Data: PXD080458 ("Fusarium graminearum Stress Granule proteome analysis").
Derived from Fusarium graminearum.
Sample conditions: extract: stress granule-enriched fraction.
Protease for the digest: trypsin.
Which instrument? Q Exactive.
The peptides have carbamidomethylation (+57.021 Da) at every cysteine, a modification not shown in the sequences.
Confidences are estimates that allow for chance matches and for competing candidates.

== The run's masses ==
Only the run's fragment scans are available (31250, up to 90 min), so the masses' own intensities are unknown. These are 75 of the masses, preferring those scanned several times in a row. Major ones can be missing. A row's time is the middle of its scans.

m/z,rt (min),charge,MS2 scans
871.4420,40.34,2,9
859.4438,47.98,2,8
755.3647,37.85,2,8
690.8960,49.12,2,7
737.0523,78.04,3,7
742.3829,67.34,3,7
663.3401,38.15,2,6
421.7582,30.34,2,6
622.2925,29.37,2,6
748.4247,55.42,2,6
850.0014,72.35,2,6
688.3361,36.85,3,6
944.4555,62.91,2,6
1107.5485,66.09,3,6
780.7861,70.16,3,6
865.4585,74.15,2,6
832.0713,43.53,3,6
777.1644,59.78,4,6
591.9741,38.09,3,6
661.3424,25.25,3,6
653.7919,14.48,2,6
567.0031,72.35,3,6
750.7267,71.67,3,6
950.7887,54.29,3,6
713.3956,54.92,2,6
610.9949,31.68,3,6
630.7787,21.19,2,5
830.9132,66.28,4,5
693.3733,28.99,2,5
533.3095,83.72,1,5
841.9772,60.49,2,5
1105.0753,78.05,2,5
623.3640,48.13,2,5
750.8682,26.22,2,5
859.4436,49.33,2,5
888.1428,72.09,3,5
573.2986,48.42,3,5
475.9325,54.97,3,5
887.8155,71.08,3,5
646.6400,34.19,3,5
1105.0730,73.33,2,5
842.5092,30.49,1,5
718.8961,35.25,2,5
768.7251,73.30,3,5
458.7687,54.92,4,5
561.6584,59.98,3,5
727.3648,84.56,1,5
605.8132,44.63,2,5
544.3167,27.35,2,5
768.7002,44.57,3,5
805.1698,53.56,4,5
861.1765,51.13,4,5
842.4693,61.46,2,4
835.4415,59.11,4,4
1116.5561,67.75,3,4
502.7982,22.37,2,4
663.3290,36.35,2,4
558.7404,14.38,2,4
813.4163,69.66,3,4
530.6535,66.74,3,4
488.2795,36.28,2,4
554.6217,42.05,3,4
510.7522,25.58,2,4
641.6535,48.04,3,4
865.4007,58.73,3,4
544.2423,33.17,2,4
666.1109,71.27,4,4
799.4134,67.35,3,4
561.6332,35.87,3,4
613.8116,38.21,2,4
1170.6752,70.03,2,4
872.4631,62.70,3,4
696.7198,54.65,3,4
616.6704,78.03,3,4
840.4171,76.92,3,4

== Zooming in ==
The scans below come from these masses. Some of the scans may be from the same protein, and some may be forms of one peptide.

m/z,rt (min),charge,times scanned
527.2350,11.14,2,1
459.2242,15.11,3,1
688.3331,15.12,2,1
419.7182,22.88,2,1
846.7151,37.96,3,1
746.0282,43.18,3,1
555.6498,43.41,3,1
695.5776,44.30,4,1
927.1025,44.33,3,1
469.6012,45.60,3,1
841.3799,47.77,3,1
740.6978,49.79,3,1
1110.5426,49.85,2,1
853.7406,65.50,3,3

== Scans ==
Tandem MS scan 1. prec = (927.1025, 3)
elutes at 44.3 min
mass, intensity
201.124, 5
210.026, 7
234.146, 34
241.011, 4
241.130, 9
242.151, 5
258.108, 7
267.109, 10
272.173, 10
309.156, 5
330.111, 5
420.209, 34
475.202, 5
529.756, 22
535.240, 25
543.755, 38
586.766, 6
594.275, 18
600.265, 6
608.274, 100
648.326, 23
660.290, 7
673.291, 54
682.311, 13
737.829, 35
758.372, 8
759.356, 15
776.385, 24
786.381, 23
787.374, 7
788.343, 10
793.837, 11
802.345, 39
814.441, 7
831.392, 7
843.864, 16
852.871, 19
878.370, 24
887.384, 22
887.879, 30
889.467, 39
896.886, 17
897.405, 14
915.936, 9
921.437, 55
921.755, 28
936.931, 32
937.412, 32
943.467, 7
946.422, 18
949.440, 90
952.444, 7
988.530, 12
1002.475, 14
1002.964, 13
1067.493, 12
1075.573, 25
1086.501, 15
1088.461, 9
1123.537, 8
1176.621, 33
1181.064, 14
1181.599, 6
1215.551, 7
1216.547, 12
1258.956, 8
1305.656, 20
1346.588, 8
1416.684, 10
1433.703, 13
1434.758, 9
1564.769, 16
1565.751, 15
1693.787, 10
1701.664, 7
Sequences that fit:
- TREGNDLYHEMQETSVIQLDGESK: 99%
Assigned peaks: 234.15 y2; 241.13 b2-NH3; 242.15 internal IQ; 258.11 internal QE; 267.11 internal HE; 420.21 y4; 535.24 y5; 543.76 b9++; 608.27 b10++; 648.33 y6; 673.29 b6; 737.83 b12++; 758.37 y7-H2O; 759.36 y7-NH3; 776.39 y7; 786.38 b7; 793.84 b13-NH3++; 802.35 b13++; 843.86 b14-H2O++; 852.87 b14++; 887.38 b15-H2O++; 887.88 b15-NH3++; 889.47 y8; 915.94 y16++; 921.44 parent-NH3+++; 936.93 b16-H2O++; 937.41 b16-NH3++; 949.44 b8; 988.53 y9; 1002.48 b17++; 1075.57 y10; 1086.50 b9; 1176.62 y11; 1215.55 b10; 1305.66 y12; 1346.59 b11; 1416.68 y13-NH3; 1433.70 y13; 1564.77 y14; 1693.79 y15

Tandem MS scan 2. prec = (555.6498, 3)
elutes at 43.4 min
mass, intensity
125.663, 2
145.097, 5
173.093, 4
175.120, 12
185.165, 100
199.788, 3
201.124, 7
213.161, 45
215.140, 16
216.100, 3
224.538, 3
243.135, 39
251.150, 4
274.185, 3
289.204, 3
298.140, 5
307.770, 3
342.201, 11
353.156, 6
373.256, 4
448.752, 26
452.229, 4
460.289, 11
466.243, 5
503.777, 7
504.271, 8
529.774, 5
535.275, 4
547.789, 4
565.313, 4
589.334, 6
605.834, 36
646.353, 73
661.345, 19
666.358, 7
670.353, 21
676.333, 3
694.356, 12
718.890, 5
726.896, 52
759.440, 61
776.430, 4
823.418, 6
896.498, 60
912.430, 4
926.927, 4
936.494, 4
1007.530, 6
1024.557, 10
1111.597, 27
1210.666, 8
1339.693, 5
Sequences that fit:
- LVLEVSQHLGESVVR: 99%
Assigned peaks: 175.12 y1; 185.17 a2; 213.16 b2; 215.14 internal LE-CO; 216.10 internal SQ; 243.14 internal LE; 251.15 internal HL; 274.19 y2; 342.20 internal VLE; 353.16 internal SQH; 373.26 y3; 448.75 y8++; 452.23 internal VSQH; 460.29 y4; 466.24 internal SQHL; 503.78 y9-H2O++; 504.27 y9-NH3++; 547.79 y10-NH3++; 589.33 y5; 605.83 y11++; 646.35 y6; 661.35 y12-H2O++; 670.35 y12++; 726.90 y13++; 759.44 y7; 776.43 y14++; 896.50 y8; 1007.53 y9-NH3; 1024.56 y9; 1111.60 y10; 1210.67 y11; 1339.69 y12

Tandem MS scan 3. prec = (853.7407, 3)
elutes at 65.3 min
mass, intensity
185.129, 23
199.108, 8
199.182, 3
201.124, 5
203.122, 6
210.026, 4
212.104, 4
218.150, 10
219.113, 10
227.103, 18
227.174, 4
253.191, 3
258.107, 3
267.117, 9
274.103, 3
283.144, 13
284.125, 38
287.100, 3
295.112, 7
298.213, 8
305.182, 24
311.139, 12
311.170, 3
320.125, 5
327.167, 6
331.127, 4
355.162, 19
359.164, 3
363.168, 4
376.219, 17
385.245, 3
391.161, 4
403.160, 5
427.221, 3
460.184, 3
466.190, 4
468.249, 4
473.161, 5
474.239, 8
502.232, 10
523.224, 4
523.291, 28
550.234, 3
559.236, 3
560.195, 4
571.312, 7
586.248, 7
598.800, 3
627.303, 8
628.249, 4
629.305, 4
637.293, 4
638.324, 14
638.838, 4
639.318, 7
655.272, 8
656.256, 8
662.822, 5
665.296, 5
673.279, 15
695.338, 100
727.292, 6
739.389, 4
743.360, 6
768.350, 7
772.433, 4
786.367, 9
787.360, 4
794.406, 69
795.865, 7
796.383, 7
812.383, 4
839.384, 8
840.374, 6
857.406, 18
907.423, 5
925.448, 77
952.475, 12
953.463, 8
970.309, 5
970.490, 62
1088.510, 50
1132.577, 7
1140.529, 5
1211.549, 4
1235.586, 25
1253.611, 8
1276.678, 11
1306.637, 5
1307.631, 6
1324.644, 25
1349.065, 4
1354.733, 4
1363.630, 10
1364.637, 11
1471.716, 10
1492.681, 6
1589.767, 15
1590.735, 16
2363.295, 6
Sequences that fit:
- AILSGEGDNLPEGAFYMVGDFASAK: 99%
Assigned peaks: 185.13 b2; 199.11 internal PE-CO; 199.18 internal IL-CO; 201.12 y2-NH3; 218.15 y2; 219.11 internal AF; 227.10 internal PE; 227.17 internal IL; 258.11 internal EGA; 267.12 internal YM-CO; 274.10 internal SGE; 283.14 internal FY-CO; 284.13 internal PEG; 287.10 internal GDN; 295.11 internal YM; 298.21 b3; 305.18 y3; 311.14 internal FY; 320.13 internal GDF; 331.13 internal SGEG; 355.16 internal PEGA; 376.22 y4; 385.25 b4; 391.16 internal GDFA; 502.23 internal PEGAF; 523.29 y5; 571.31 b6; 638.32 y6; 665.30 internal PEGAFY; 695.34 y7; 743.36 b8; 786.37 y15-H2O++; 794.41 y8; 839.38 b9-H2O; 840.37 b9-NH3; 857.41 b9; 925.45 y9; 952.48 b10-H2O; 953.46 b10-NH3; 970.49 b10; 1088.51 y10; 1235.59 y11; 1253.61 b13; 1306.64 y12; 1307.63 b14-NH3; 1324.64 b14; 1363.63 y13; 1364.64 y13 M+1; 1471.72 b15; 1492.68 y14

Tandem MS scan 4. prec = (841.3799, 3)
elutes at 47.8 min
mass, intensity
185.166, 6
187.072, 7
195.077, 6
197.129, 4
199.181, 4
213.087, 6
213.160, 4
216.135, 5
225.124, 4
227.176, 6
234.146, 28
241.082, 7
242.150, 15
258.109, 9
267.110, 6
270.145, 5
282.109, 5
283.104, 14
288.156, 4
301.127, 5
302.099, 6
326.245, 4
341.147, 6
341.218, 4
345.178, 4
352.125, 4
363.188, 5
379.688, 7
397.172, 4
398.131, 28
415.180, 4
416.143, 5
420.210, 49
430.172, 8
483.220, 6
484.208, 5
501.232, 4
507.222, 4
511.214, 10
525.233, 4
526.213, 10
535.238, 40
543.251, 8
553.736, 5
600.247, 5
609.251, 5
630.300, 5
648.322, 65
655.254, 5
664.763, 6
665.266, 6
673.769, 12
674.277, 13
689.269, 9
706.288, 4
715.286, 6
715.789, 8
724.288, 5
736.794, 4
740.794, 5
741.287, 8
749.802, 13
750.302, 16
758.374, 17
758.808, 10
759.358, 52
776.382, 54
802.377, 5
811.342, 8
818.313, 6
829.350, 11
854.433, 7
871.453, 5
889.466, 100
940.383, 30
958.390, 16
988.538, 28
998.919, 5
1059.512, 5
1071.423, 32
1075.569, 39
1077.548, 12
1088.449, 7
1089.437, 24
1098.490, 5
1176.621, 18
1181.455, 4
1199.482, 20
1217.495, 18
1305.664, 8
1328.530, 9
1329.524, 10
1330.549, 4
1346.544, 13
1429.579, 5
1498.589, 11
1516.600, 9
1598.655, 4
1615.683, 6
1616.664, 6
Against scan 1, this peptide measures about 257.17 Da lighter. Recurring here: scan 1's y5, y6, y7, y8, y9, y10, y11 and y12. Shifted by that mass, divided by the ion's charge: scan 1's b9 to 829.35 (b7 here), b9++ to 415.18 (b7++ here), b10 to 958.39 (b8 here), b11 to 1089.44 (b9 here), b12++ to 609.25 (b10++ here).
Sequences that fit:
- EGNDLYHEMQETSVIQLDGESK: 99%
Assigned peaks: 185.17 internal VI-CO; 187.07 b2; 213.16 internal VI; 216.14 y2-H2O; 234.15 y2; 242.15 internal IQ; 258.11 internal QE; 267.11 internal HE; 270.15 internal TSV-H2O; 283.10 b3-H2O; 288.16 internal TSV; 302.10 internal DGE; 341.22 internal VIQ; 345.18 y3-H2O; 363.19 y3; 379.69 y7-H2O++; 398.13 b4-H2O; 415.18 b7++; 416.14 b4; 420.21 y4; 430.17 internal YHE; 511.21 b5-H2O; 526.21 internal HEMQ; 535.24 y5; 600.25 b10-H2O++; 609.25 b10++; 648.32 y6; 664.76 b11-H2O++; 665.27 b11-H2O++ M+1; 673.77 b11++; 674.28 b6-H2O; 715.29 b12-H2O++; 715.79 b12-NH3++; 758.37 y7-H2O; 758.81 b13-H2O++; 759.36 y7-NH3; 776.38 y7; 811.34 b7-H2O; 829.35 b7; 871.45 y8-H2O; 889.47 y8; 940.38 b8-H2O; 958.39 b8; 988.54 y9; 1071.42 b9-H2O; 1075.57 y10; 1089.44 b9; 1176.62 y11; 1199.48 b10-H2O; 1217.50 b10; 1305.66 y12; 1328.53 b11-H2O; 1329.52 b11-H2O M+1; 1346.54 b11; 1429.58 b12-H2O; 1516.60 b13-H2O; 1615.68 b14-H2O; 1616.66 b14-NH3

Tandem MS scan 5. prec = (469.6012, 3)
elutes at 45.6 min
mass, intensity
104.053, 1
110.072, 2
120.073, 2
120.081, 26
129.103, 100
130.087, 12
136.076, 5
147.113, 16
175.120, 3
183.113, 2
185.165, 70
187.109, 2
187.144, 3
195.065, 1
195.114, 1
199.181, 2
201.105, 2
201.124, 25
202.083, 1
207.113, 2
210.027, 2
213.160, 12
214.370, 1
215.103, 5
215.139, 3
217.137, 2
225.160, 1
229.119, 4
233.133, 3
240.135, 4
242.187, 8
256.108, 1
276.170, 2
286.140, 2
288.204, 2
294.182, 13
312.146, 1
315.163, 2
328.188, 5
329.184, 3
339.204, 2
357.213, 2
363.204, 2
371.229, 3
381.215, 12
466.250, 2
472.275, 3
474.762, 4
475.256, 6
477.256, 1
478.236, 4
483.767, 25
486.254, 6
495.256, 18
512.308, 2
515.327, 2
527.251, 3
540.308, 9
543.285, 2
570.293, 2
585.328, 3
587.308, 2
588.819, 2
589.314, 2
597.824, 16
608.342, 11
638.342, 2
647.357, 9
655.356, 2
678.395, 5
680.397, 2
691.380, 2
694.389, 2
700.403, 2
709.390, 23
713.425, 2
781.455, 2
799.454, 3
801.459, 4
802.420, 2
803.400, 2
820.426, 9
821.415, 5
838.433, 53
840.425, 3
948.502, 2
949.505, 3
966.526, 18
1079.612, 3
Sequences that fit:
- LVDLKETINSFK: 99%
Assigned peaks: 120.08 imm. F; 129.10 y1-H2O; 130.09 y1-NH3; 147.11 y1; 185.17 a2; 187.11 internal VD-CO; 187.14 internal TI-CO; 201.12 internal DL-CO; 202.08 internal NS; 213.16 b2; 215.10 internal VD; 215.14 internal TI; 229.12 internal DL; 242.19 internal LK; 276.17 y2-H2O; 294.18 y2; 328.19 b3; 329.18 internal TIN; 357.21 internal DLK; 363.20 y3-H2O; 371.23 internal LKE; 381.22 y3; 472.28 internal LKET; 474.76 y8-H2O++; 475.26 y8-NH3++; 478.24 y4-NH3; 483.77 y8++; 486.25 internal DLKE; 495.26 y4; 540.31 y9++; 588.82 y10-H2O++; 589.31 y10-NH3++; 597.82 y10++; 608.34 y5; 647.36 y11++; 680.40 b6-H2O; 691.38 y6-H2O; 709.39 y6; 781.46 b7-H2O; 799.45 b7; 820.43 y7-H2O; 838.43 y7; 949.51 y8-NH3; 966.53 y8; 1079.61 y9

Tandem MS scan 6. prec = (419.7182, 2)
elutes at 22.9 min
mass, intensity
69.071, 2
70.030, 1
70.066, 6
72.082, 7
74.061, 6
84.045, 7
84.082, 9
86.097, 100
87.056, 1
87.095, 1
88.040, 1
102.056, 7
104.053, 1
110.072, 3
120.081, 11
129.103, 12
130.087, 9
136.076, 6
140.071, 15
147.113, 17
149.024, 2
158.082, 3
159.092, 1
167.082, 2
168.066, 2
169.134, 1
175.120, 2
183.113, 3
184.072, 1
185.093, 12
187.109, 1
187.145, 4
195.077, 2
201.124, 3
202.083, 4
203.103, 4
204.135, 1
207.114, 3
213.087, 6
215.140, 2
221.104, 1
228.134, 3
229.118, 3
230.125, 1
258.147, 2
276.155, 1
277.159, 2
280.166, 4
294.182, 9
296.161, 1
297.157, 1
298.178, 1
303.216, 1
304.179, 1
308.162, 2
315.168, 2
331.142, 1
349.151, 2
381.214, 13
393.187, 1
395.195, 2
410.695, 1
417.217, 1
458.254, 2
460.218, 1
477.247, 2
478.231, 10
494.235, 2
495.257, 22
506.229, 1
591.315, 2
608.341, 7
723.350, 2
Relative to scan 5, this peptide measures about 568.36 Da lighter. Recurring here: that scan's y1, y2, y3, y4 and y5.
Sequences that fit:
- ETINSFK: 99%
Assigned peaks: 74.06 imm. T; 84.05 imm. E-H2O; 84.08 imm. K-NH3; 86.10 imm. L/I; 87.06 imm. N; 102.06 a1; 120.08 imm. F; 129.10 y1-H2O; 130.09 y1-NH3; 147.11 y1; 184.07 internal NS-H2O; 187.15 internal TI-CO; 202.08 internal NS; 203.10 a2; 213.09 b2-H2O; 215.14 internal TI; 228.13 internal IN; 294.18 y2; 296.16 y5-NH3++; 297.16 internal INS-H2O; 315.17 internal INS; 331.14 internal NSF-H2O; 349.15 internal NSF; 381.21 y3; 477.25 y4-H2O; 478.23 y4-NH3; 495.26 y4; 591.32 y5-NH3; 608.34 y5

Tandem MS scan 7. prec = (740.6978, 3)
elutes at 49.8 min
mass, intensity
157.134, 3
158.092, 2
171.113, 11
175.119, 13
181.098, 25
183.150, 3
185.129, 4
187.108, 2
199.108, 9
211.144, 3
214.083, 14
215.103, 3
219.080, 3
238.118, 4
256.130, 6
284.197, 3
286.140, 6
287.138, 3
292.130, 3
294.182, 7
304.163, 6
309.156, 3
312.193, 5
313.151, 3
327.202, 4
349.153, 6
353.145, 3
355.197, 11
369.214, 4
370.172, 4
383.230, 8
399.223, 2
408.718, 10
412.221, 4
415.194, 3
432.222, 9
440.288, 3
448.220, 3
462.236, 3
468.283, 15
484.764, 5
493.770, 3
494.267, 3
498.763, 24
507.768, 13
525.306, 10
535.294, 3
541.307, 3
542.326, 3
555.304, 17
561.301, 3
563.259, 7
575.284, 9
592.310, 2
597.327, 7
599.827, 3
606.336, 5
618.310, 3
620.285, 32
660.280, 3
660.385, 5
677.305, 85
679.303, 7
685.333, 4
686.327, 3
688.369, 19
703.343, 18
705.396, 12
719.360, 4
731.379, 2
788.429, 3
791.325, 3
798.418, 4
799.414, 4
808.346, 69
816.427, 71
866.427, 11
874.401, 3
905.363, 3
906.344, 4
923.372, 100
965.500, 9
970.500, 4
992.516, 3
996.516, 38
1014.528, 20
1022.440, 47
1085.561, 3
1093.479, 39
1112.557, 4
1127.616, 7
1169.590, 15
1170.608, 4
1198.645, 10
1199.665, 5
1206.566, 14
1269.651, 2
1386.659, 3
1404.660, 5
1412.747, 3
Sequences that fit:
- IPSAVGYQPTLAVDMGGMQER: 98%
Assigned peaks: 157.13 internal LA-CO; 158.09 y1-NH3; 171.11 internal AV; 175.12 y1; 181.10 internal PT-H2O; 183.15 a2; 185.13 internal LA; 187.11 internal VD-CO; 199.11 internal PT; 211.14 b2; 215.10 internal VD; 238.12 internal PSA-H2O; 256.13 internal PSA; 284.20 internal LAV; 286.14 internal AVD; 287.14 y2-NH3; 292.13 internal YQ; 294.18 internal PTL-H2O; 304.16 y2; 312.19 internal PTL; 349.15 internal GYQ; 355.20 internal PSAV; 369.21 b4; 383.23 internal PTLA; 399.22 internal LAVD; 412.22 internal PSAVG; 415.19 y3-NH3; 432.22 y3; 440.29 a5; 448.22 internal VGYQ; 468.28 b5; 525.31 b6; 563.26 y4; 575.28 internal PSAVGY; 597.33 internal PTLAVD; 620.29 y5; 660.28 y6-NH3; 677.31 y6; 688.37 b7; 788.43 a8; 791.33 y7-NH3; 798.42 b8-H2O; 808.35 y7; 816.43 b8; 905.36 y8-H2O; 906.34 y8-NH3; 923.37 y8; 996.52 b10-H2O; 1014.53 b10; 1022.44 y9; 1093.48 y10; 1127.62 b11; 1198.65 b12; 1206.57 y11; 1386.66 y13-H2O; 1404.66 y13; 1412.75 b14

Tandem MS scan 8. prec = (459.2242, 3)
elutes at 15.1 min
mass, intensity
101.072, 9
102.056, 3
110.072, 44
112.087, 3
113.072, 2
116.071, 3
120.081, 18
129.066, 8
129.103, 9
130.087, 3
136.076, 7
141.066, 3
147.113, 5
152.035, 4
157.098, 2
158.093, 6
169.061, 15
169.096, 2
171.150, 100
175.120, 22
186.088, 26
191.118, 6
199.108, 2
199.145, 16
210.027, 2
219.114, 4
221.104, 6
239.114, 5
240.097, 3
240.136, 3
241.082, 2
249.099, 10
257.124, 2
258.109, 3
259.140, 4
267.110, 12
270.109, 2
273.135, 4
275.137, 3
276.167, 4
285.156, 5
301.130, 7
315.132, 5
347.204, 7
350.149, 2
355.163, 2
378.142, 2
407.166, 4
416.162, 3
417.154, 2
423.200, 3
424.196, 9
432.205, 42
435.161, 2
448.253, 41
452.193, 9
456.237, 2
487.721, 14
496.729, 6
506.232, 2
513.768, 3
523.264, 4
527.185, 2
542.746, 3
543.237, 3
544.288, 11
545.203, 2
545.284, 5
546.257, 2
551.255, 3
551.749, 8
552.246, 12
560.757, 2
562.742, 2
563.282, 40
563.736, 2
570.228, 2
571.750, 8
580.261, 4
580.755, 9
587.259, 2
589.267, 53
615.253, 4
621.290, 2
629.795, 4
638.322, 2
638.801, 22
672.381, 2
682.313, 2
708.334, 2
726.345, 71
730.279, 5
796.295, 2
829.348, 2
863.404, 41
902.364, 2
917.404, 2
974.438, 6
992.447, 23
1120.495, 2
Sequences that fit:
- VVGQEHYDTATR: 99%
Assigned peaks: 101.07 imm. Q; 102.06 imm. E; 110.07 imm. H; 112.09 imm. R-NH3; 129.10 internal VG-CO; 136.08 imm. Y; 157.10 internal VG; 158.09 y1-NH3; 171.15 a2; 175.12 y1; 186.09 internal GQ; 199.15 b2; 239.11 internal EH-CO; 240.10 internal QE-H2O; 249.10 internal EH-H2O; 258.11 internal QE; 259.14 y2-NH3; 267.11 internal EH; 273.14 y5-H2O++; 276.17 y2; 285.16 internal VGQ; 301.13 internal HY; 315.13 internal GQE; 347.20 y3; 355.16 y6-NH3++; 423.20 y7-H2O++; 432.21 y7++; 448.25 y4; 452.19 internal GQEH; 487.72 y8-H2O++; 496.73 y8++; 506.23 b9-H2O++; 545.20 internal EHYD; 546.26 y5-NH3; 551.75 y9-H2O++; 552.25 y9-NH3++; 560.76 y9++; 563.28 y5; 580.26 y10-H2O++; 580.76 y10-NH3++; 589.27 y10++; 629.80 y11-H2O++; 638.80 y11++; 708.33 y6-H2O; 726.35 y6; 863.40 y7; 974.44 y8-H2O; 992.45 y8

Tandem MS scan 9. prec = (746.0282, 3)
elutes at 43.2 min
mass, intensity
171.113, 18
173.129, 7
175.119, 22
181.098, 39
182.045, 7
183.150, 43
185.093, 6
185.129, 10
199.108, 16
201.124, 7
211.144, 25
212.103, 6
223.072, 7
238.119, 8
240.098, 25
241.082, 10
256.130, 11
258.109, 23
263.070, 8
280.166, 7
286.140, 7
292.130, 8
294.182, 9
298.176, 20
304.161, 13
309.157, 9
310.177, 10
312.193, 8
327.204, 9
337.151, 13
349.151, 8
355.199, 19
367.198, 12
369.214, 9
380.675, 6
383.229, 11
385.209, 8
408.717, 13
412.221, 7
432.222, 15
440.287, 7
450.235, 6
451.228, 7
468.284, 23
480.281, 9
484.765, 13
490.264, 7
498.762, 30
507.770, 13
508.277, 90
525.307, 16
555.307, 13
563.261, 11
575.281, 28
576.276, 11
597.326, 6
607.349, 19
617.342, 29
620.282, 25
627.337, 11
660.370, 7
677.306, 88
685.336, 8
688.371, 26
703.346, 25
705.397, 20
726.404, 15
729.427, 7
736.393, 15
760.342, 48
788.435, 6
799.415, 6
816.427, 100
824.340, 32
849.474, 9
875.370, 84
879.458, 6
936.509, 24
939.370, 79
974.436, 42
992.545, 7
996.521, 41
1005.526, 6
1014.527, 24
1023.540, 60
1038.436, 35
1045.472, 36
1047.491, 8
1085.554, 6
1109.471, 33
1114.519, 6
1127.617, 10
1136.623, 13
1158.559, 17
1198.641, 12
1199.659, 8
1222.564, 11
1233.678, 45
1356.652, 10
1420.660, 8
Against scan 7, the neutral mass is about 15.99 Da heavier. Recurring here: that scan's b11, b12, y1, y2, y3, y4, y5 and y6. Moved by the same mass: that scan's y7 to 824.34, y8 to 939.37, y9 to 1038.44, y10 to 1109.47, y11 to 1222.56.
Sequences that fit:
- IPSAVGYQPTLAVDM(+15.99)GGMQER: 98%
Assigned peaks: 175.12 y1; 183.15 a2; 211.14 b2; 238.12 internal PSA-H2O; 256.13 internal PSA; 280.17 b3-H2O; 286.14 internal AVD; 294.18 internal PTL-H2O; 298.18 b3; 304.16 y2; 312.19 internal PTL; 349.15 internal GYQ; 355.20 internal PSAV; 369.21 b4; 383.23 internal PTLA; 412.22 internal PSAVG; 432.22 y3; 440.29 a5; 468.28 b5; 525.31 b6; 563.26 y4; 575.28 internal PSAVGY; 597.33 internal PTLAVD; 620.28 y5; 660.37 a7; 677.31 y6; 688.37 b7; 760.34 y7-CH4SO; 788.44 a8; 816.43 b8; 824.34 y7; 875.37 y8-CH4SO; 939.37 y8; 974.44 y9-CH4SO; 996.52 b10-H2O; 1014.53 b10; 1038.44 y9; 1045.47 y10-CH4SO; 1109.47 y10; 1127.62 b11; 1158.56 y11-CH4SO; 1198.64 b12; 1222.56 y11; 1356.65 y13-CH4SO; 1420.66 y13

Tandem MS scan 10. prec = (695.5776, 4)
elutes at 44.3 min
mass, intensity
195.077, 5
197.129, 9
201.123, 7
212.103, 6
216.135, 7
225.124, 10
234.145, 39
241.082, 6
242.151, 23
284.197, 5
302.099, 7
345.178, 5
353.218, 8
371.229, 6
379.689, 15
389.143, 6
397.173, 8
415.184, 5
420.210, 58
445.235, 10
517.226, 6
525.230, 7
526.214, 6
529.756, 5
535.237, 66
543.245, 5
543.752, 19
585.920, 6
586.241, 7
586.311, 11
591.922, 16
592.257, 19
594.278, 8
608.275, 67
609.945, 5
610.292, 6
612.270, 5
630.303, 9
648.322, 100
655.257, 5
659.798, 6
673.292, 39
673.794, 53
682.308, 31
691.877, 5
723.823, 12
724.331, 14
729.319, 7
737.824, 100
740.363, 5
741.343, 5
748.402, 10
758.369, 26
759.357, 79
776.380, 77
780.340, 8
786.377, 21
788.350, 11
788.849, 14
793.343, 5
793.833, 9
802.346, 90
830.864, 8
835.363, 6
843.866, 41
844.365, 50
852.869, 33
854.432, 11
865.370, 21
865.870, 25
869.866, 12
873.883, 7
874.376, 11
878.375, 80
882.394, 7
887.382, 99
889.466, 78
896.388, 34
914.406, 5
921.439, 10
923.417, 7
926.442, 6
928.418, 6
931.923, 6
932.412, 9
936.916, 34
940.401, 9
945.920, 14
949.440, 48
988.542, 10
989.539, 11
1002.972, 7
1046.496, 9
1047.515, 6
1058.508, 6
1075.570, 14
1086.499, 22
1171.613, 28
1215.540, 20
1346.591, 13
Same neutral mass as scan 1, at another charge and at about the same time. Shared peaks include that scan's y2, y4, y5, y6, y7, y8, y9 and y10.
Sequences that fit:
- TREGNDLYHEMQETSVIQLDGESK: 99%
Assigned peaks: 216.14 y2-H2O; 234.15 y2; 242.15 internal IQ; 302.10 internal DGE; 345.18 y3-H2O; 379.69 y7-H2O++; 415.18 internal LDGE; 420.21 y4; 445.24 y8++; 517.23 y5-H2O; 535.24 y5; 543.75 b9++; 608.28 b10++; 648.32 y6; 673.29 b6; 673.79 b11++; 737.82 b12++; 741.34 y19+++; 758.37 y7-H2O; 759.36 y7-NH3; 776.38 y7; 786.38 b7; 793.34 b13-H2O++; 793.83 b13-NH3++; 802.35 b13++; 843.87 b14-H2O++; 844.37 b14-H2O++ M+1; 852.87 b14++; 887.38 b15-H2O++; 889.47 y8; 896.39 b15++; 921.44 a8; 932.41 b8-NH3; 936.92 b16-H2O++; 945.92 b16++; 949.44 b8; 988.54 y9; 989.54 y9 M+1; 1058.51 a9; 1075.57 y10; 1086.50 b9; 1215.54 b10; 1346.59 b11

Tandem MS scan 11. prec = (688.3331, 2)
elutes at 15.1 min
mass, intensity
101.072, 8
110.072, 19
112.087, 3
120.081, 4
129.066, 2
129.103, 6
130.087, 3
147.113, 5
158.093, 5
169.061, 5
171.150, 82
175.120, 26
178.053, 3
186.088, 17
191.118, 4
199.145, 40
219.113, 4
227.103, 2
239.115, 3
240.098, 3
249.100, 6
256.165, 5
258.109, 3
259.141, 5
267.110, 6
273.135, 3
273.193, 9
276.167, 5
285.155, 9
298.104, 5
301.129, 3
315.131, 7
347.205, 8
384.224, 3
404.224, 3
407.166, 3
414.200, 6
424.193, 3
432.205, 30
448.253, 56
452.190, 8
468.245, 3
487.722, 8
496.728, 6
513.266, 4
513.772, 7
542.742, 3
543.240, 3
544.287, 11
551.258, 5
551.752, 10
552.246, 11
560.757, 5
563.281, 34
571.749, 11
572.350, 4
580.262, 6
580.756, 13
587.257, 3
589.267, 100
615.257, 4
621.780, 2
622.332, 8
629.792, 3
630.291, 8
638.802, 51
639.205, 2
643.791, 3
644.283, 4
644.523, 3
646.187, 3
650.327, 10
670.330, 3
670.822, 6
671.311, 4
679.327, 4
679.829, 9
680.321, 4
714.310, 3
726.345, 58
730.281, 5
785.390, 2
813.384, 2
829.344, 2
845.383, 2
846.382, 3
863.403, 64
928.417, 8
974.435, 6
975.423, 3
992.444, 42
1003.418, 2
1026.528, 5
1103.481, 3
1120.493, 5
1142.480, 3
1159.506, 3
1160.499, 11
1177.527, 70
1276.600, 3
Same neutral mass as scan 8, at another charge and at about the same time. Shared peaks include scan 8's y6, y7, y7++, y8, y8++, y9++, y10++ and y11++.
Sequences that fit:
- VVGQEHYDTATR: 99%
Assigned peaks: 101.07 imm. Q; 110.07 imm. H; 112.09 imm. R-NH3; 158.09 y1-NH3; 171.15 a2; 175.12 y1; 186.09 internal GQ; 199.15 b2; 239.12 internal EH-CO; 240.10 internal QE-H2O; 249.10 internal EH-H2O; 256.17 b3; 258.11 internal QE; 259.14 y2-NH3; 267.11 internal EH; 273.14 internal HY-CO; 276.17 y2; 285.16 internal VGQ; 301.13 internal HY; 315.13 internal GQE; 347.21 y3; 384.22 b4; 414.20 internal VGQE; 432.21 y7++; 448.25 y4; 452.19 internal GQEH; 487.72 y8-H2O++; 496.73 y8++; 513.27 b5; 551.75 y9-H2O++; 552.25 y9-NH3++; 560.76 y9++; 563.28 y5; 580.26 y10-H2O++; 580.76 y10-NH3++; 589.27 y10++; 622.33 a6; 629.79 y11-H2O++; 630.29 y11-NH3++; 638.80 y11++; 650.33 b6; 679.33 parent-H2O++; 679.83 parent-NH3++; 726.35 y6; 813.38 b7; 846.38 y7-NH3; 863.40 y7; 928.42 b8; 974.44 y8-H2O; 975.42 y8-NH3; 992.44 y8; 1103.48 y9-NH3; 1159.51 y10-H2O; 1160.50 y10-NH3; 1177.53 y10; 1276.60 y11

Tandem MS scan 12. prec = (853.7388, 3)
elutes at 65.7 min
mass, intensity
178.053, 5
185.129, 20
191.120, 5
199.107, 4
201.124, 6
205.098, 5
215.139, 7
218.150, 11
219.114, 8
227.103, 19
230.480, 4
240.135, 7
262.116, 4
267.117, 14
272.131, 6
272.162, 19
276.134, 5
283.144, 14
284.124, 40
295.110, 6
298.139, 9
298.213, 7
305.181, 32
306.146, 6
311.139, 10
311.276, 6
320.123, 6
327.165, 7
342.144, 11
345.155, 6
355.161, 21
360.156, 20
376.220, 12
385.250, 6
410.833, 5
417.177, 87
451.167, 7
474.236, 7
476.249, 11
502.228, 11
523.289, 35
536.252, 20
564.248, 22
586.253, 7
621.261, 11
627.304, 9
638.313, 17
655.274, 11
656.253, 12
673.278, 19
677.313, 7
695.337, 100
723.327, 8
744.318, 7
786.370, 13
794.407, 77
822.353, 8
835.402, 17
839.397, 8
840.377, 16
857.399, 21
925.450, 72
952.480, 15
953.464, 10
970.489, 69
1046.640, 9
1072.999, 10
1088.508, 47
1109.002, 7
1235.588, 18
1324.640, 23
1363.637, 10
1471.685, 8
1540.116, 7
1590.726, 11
The same precursor as scan 3 and at about the same time. The peaks in common include scan 3's y5, y6, y7, y8, y9, y10, y11 and y13.
Sequences that fit:
- AILSGEGDNLPEGAFYMVGDFASAK: 99%
Assigned peaks: 185.13 b2; 191.12 internal AF-CO; 199.11 internal PE-CO; 201.12 y2-NH3; 218.15 y2; 219.11 internal AF; 227.10 internal PE; 267.12 internal YM-CO; 276.13 internal GAF; 283.14 internal FY-CO; 284.12 internal PEG; 295.11 internal YM; 298.21 b3; 305.18 y3; 306.15 internal FAS; 311.14 internal FY; 320.12 internal GDF; 355.16 internal PEGA; 376.22 y4; 385.25 b4; 502.23 internal PEGAF; 523.29 y5; 638.31 y6; 695.34 y7; 786.37 y15-H2O++; 794.41 y8; 839.40 b9-H2O; 840.38 b9-NH3; 857.40 b9; 925.45 y9; 952.48 b10-H2O; 953.46 b10-NH3; 970.49 b10; 1088.51 y10; 1235.59 y11; 1324.64 b14; 1363.64 y13

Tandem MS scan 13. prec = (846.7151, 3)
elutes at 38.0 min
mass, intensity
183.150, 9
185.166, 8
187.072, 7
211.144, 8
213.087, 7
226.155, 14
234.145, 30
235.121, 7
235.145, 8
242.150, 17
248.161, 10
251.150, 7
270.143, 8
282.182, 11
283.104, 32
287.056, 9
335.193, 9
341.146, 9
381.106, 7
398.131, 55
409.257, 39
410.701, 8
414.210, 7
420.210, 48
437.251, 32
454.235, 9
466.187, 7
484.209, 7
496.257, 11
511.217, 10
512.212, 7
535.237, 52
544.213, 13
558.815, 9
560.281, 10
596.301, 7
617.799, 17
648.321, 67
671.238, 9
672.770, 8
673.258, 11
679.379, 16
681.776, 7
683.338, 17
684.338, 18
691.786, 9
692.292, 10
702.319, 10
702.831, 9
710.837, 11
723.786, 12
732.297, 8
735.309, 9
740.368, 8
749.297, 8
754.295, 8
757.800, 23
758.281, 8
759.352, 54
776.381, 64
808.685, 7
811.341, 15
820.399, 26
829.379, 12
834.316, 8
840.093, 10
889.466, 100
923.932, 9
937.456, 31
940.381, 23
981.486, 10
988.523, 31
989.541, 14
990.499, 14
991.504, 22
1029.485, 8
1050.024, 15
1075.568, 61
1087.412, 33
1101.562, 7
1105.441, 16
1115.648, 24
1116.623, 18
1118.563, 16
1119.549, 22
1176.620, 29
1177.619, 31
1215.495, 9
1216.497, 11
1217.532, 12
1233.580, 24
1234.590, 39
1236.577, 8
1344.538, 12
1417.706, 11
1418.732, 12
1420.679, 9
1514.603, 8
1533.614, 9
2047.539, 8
Compared with scan 4, this peptide measures about 16.01 Da heavier. Recurring here: that scan's y2, y4, y5, y6, y7, y8, y10 and y11. Moved by the same mass, divided by the ion's charge: scan 4's b11++ to 681.78.
Sequences that fit:
- EGNDLYHEM(+15.99)QETSVIQLDGESK: 99%
Assigned peaks: 187.07 b2; 234.15 y2; 242.15 internal IQ; 283.10 b3-H2O; 398.13 b4-H2O; 420.21 y4; 511.22 b5-H2O; 535.24 y5; 544.21 b9-H2O++; 648.32 y6; 672.77 b11-H2O++; 673.26 b11-NH3++; 681.78 b11++; 692.29 b6; 723.79 b12-NH3++; 732.30 b12++; 759.35 y7-NH3; 776.38 y7; 811.34 b7-H2O; 889.47 y8; 923.93 y16++; 940.38 b8-H2O; 1075.57 y10; 1087.41 b9-H2O; 1176.62 y11; 1177.62 y11 M+1

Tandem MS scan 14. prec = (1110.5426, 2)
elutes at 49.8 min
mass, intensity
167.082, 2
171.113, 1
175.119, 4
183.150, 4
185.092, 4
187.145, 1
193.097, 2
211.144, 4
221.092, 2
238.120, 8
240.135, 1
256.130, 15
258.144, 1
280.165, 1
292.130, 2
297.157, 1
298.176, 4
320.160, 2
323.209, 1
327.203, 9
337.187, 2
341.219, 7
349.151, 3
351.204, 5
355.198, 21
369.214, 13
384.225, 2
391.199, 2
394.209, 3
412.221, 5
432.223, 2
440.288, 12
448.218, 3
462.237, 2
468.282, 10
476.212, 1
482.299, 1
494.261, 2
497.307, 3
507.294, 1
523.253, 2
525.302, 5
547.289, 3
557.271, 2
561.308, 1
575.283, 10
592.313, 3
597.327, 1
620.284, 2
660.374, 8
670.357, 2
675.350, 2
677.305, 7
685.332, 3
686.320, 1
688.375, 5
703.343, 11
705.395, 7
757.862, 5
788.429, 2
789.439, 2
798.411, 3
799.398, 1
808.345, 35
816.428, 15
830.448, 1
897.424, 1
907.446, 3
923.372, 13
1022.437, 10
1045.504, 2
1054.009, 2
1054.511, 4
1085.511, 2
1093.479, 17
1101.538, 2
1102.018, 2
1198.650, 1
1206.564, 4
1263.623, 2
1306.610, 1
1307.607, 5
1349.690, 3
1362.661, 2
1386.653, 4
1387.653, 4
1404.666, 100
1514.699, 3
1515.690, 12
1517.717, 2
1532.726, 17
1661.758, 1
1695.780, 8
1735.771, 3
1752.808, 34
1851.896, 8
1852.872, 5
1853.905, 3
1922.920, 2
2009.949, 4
The same neutral mass as scan 7, at another charge and at about the same time. The peaks in common include that scan's y5, y6, y7, y8, y9, y10, y11 and y13.
Sequences that fit:
- IPSAVGYQPTLAVDMGGMQER: 99%
Assigned peaks: 167.08 internal PS-H2O; 171.11 internal AV; 175.12 y1; 183.15 a2; 185.09 internal PS; 193.10 internal GY-CO; 211.14 b2; 221.09 internal GY; 238.12 internal PSA-H2O; 240.14 internal SAV-H2O; 256.13 internal PSA; 258.14 internal SAV; 280.17 b3-H2O; 292.13 internal YQ; 298.18 b3; 320.16 internal VGY; 341.22 a4; 349.15 internal GYQ; 351.20 b4-H2O; 355.20 internal PSAV; 369.21 b4; 391.20 internal AVGY; 412.22 internal PSAVG; 432.22 y3; 440.29 a5; 448.22 internal VGYQ; 468.28 b5; 482.30 internal PTLAV; 497.31 a6; 507.29 b6-H2O; 525.30 b6; 575.28 internal PSAVGY; 597.33 internal PTLAVD; 620.28 y5; 660.37 a7; 670.36 b7-H2O; 677.31 y6; 688.38 b7; 757.86 y14-H2O++; 788.43 a8; 798.41 b8-H2O; 799.40 b8-NH3; 808.35 y7; 816.43 b8; 923.37 y8; 1022.44 y9; 1054.01 y20++; 1054.51 y20++ M+1; 1093.48 y10; 1101.54 parent-H2O++; 1198.65 b12; 1206.56 y11; 1307.61 y12; 1386.65 y13-H2O; 1387.65 y13-H2O M+1; 1404.67 y13; 1514.70 y14-H2O; 1515.69 y14-NH3; 1532.73 y14; 1695.78 y15; 1735.77 y16-NH3; 1752.81 y16; 1851.90 y17; 1922.92 y18; 2009.95 y19

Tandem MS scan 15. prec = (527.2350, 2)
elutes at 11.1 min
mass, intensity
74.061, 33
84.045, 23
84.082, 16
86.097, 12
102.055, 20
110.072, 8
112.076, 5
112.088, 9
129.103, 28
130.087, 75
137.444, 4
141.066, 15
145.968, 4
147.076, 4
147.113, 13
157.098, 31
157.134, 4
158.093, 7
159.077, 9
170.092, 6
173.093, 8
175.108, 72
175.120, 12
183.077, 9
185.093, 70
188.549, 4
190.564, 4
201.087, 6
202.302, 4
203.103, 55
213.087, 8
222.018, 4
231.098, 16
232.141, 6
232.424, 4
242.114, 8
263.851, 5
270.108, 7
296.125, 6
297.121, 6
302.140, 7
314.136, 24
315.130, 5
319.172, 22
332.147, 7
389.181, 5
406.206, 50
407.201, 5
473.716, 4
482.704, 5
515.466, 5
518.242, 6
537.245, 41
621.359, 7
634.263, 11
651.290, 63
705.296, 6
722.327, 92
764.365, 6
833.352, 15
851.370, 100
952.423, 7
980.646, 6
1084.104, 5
Sequences that fit:
- TTEANMSSGR: 99%
Assigned peaks: 74.06 a1; 84.05 imm. E-H2O; 102.06 imm. E; 112.09 imm. R-NH3; 158.09 y1-NH3; 173.09 internal EA-CO; 175.11 a2; 175.12 y1; 183.08 internal EA-H2O; 185.09 b2-H2O; 201.09 internal EA; 203.10 b2; 213.09 internal TE-H2O; 231.10 internal TE; 232.14 y2; 297.12 internal EAN-H2O; 314.14 b3-H2O; 315.13 internal EAN; 319.17 y3; 332.15 b3; 389.18 y4-NH3; 406.21 y4; 537.25 y5; 634.26 y6-NH3; 651.29 y6; 705.30 y7-NH3; 722.33 y7; 833.35 y8-H2O; 851.37 y8; 952.42 y9

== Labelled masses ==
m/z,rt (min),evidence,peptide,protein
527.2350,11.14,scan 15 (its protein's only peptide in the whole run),TTEANMSSGR,Acyl-protein thioesterase 1 (A0A2H3FZQ2) (rests on one peptide)
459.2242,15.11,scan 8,VVGQEHYDTATR,ATP synthase subunit beta (A0A2H3GBT1)
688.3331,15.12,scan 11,VVGQEHYDTATR,ATP synthase subunit beta (A0A2H3GBT1)
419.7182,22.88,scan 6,ETINSFK,ATP synthase subunit beta (A0A2H3GBT1)
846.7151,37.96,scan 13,EGNDLYHEM(+15.99)QETSVIQLDGESK,ATP synthase subunit beta (A0A2H3GBT1)
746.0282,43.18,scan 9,IPSAVGYQPTLAVDM(+15.99)GGMQER,ATP synthase subunit beta (A0A2H3GBT1)
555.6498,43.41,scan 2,LVLEVSQHLGESVVR,ATP synthase subunit beta (A0A2H3GBT1)
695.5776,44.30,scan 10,TREGNDLYHEMQETSVIQLDGESK,ATP synthase subunit beta (A0A2H3GBT1)
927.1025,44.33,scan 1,TREGNDLYHEMQETSVIQLDGESK,ATP synthase subunit beta (A0A2H3GBT1)
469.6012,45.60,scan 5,LVDLKETINSFK,ATP synthase subunit beta (A0A2H3GBT1)
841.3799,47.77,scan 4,EGNDLYHEMQETSVIQLDGESK,ATP synthase subunit beta (A0A2H3GBT1)
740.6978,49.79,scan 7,IPSAVGYQPTLAVDMGGMQER,ATP synthase subunit beta (A0A2H3GBT1)
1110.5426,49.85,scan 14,IPSAVGYQPTLAVDMGGMQER,ATP synthase subunit beta (A0A2H3GBT1)
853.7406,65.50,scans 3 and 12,AILSGEGDNLPEGAFYMVGDFASAK,ATP synthase subunit beta (A0A2H3GBT1)

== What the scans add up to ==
- Scans 1, 2, 3, 4, 5, 6, 7, 8, 9, 10, 11, 12, 13 and 14: 8 peptides of ATP synthase subunit beta (FUG_LOCUS72795, A0A2H3GBT1, Gibberella zeae). These scans cover residues 79-93, 224-247, 308-328, 395-406 and 464-500 of its 513 residues.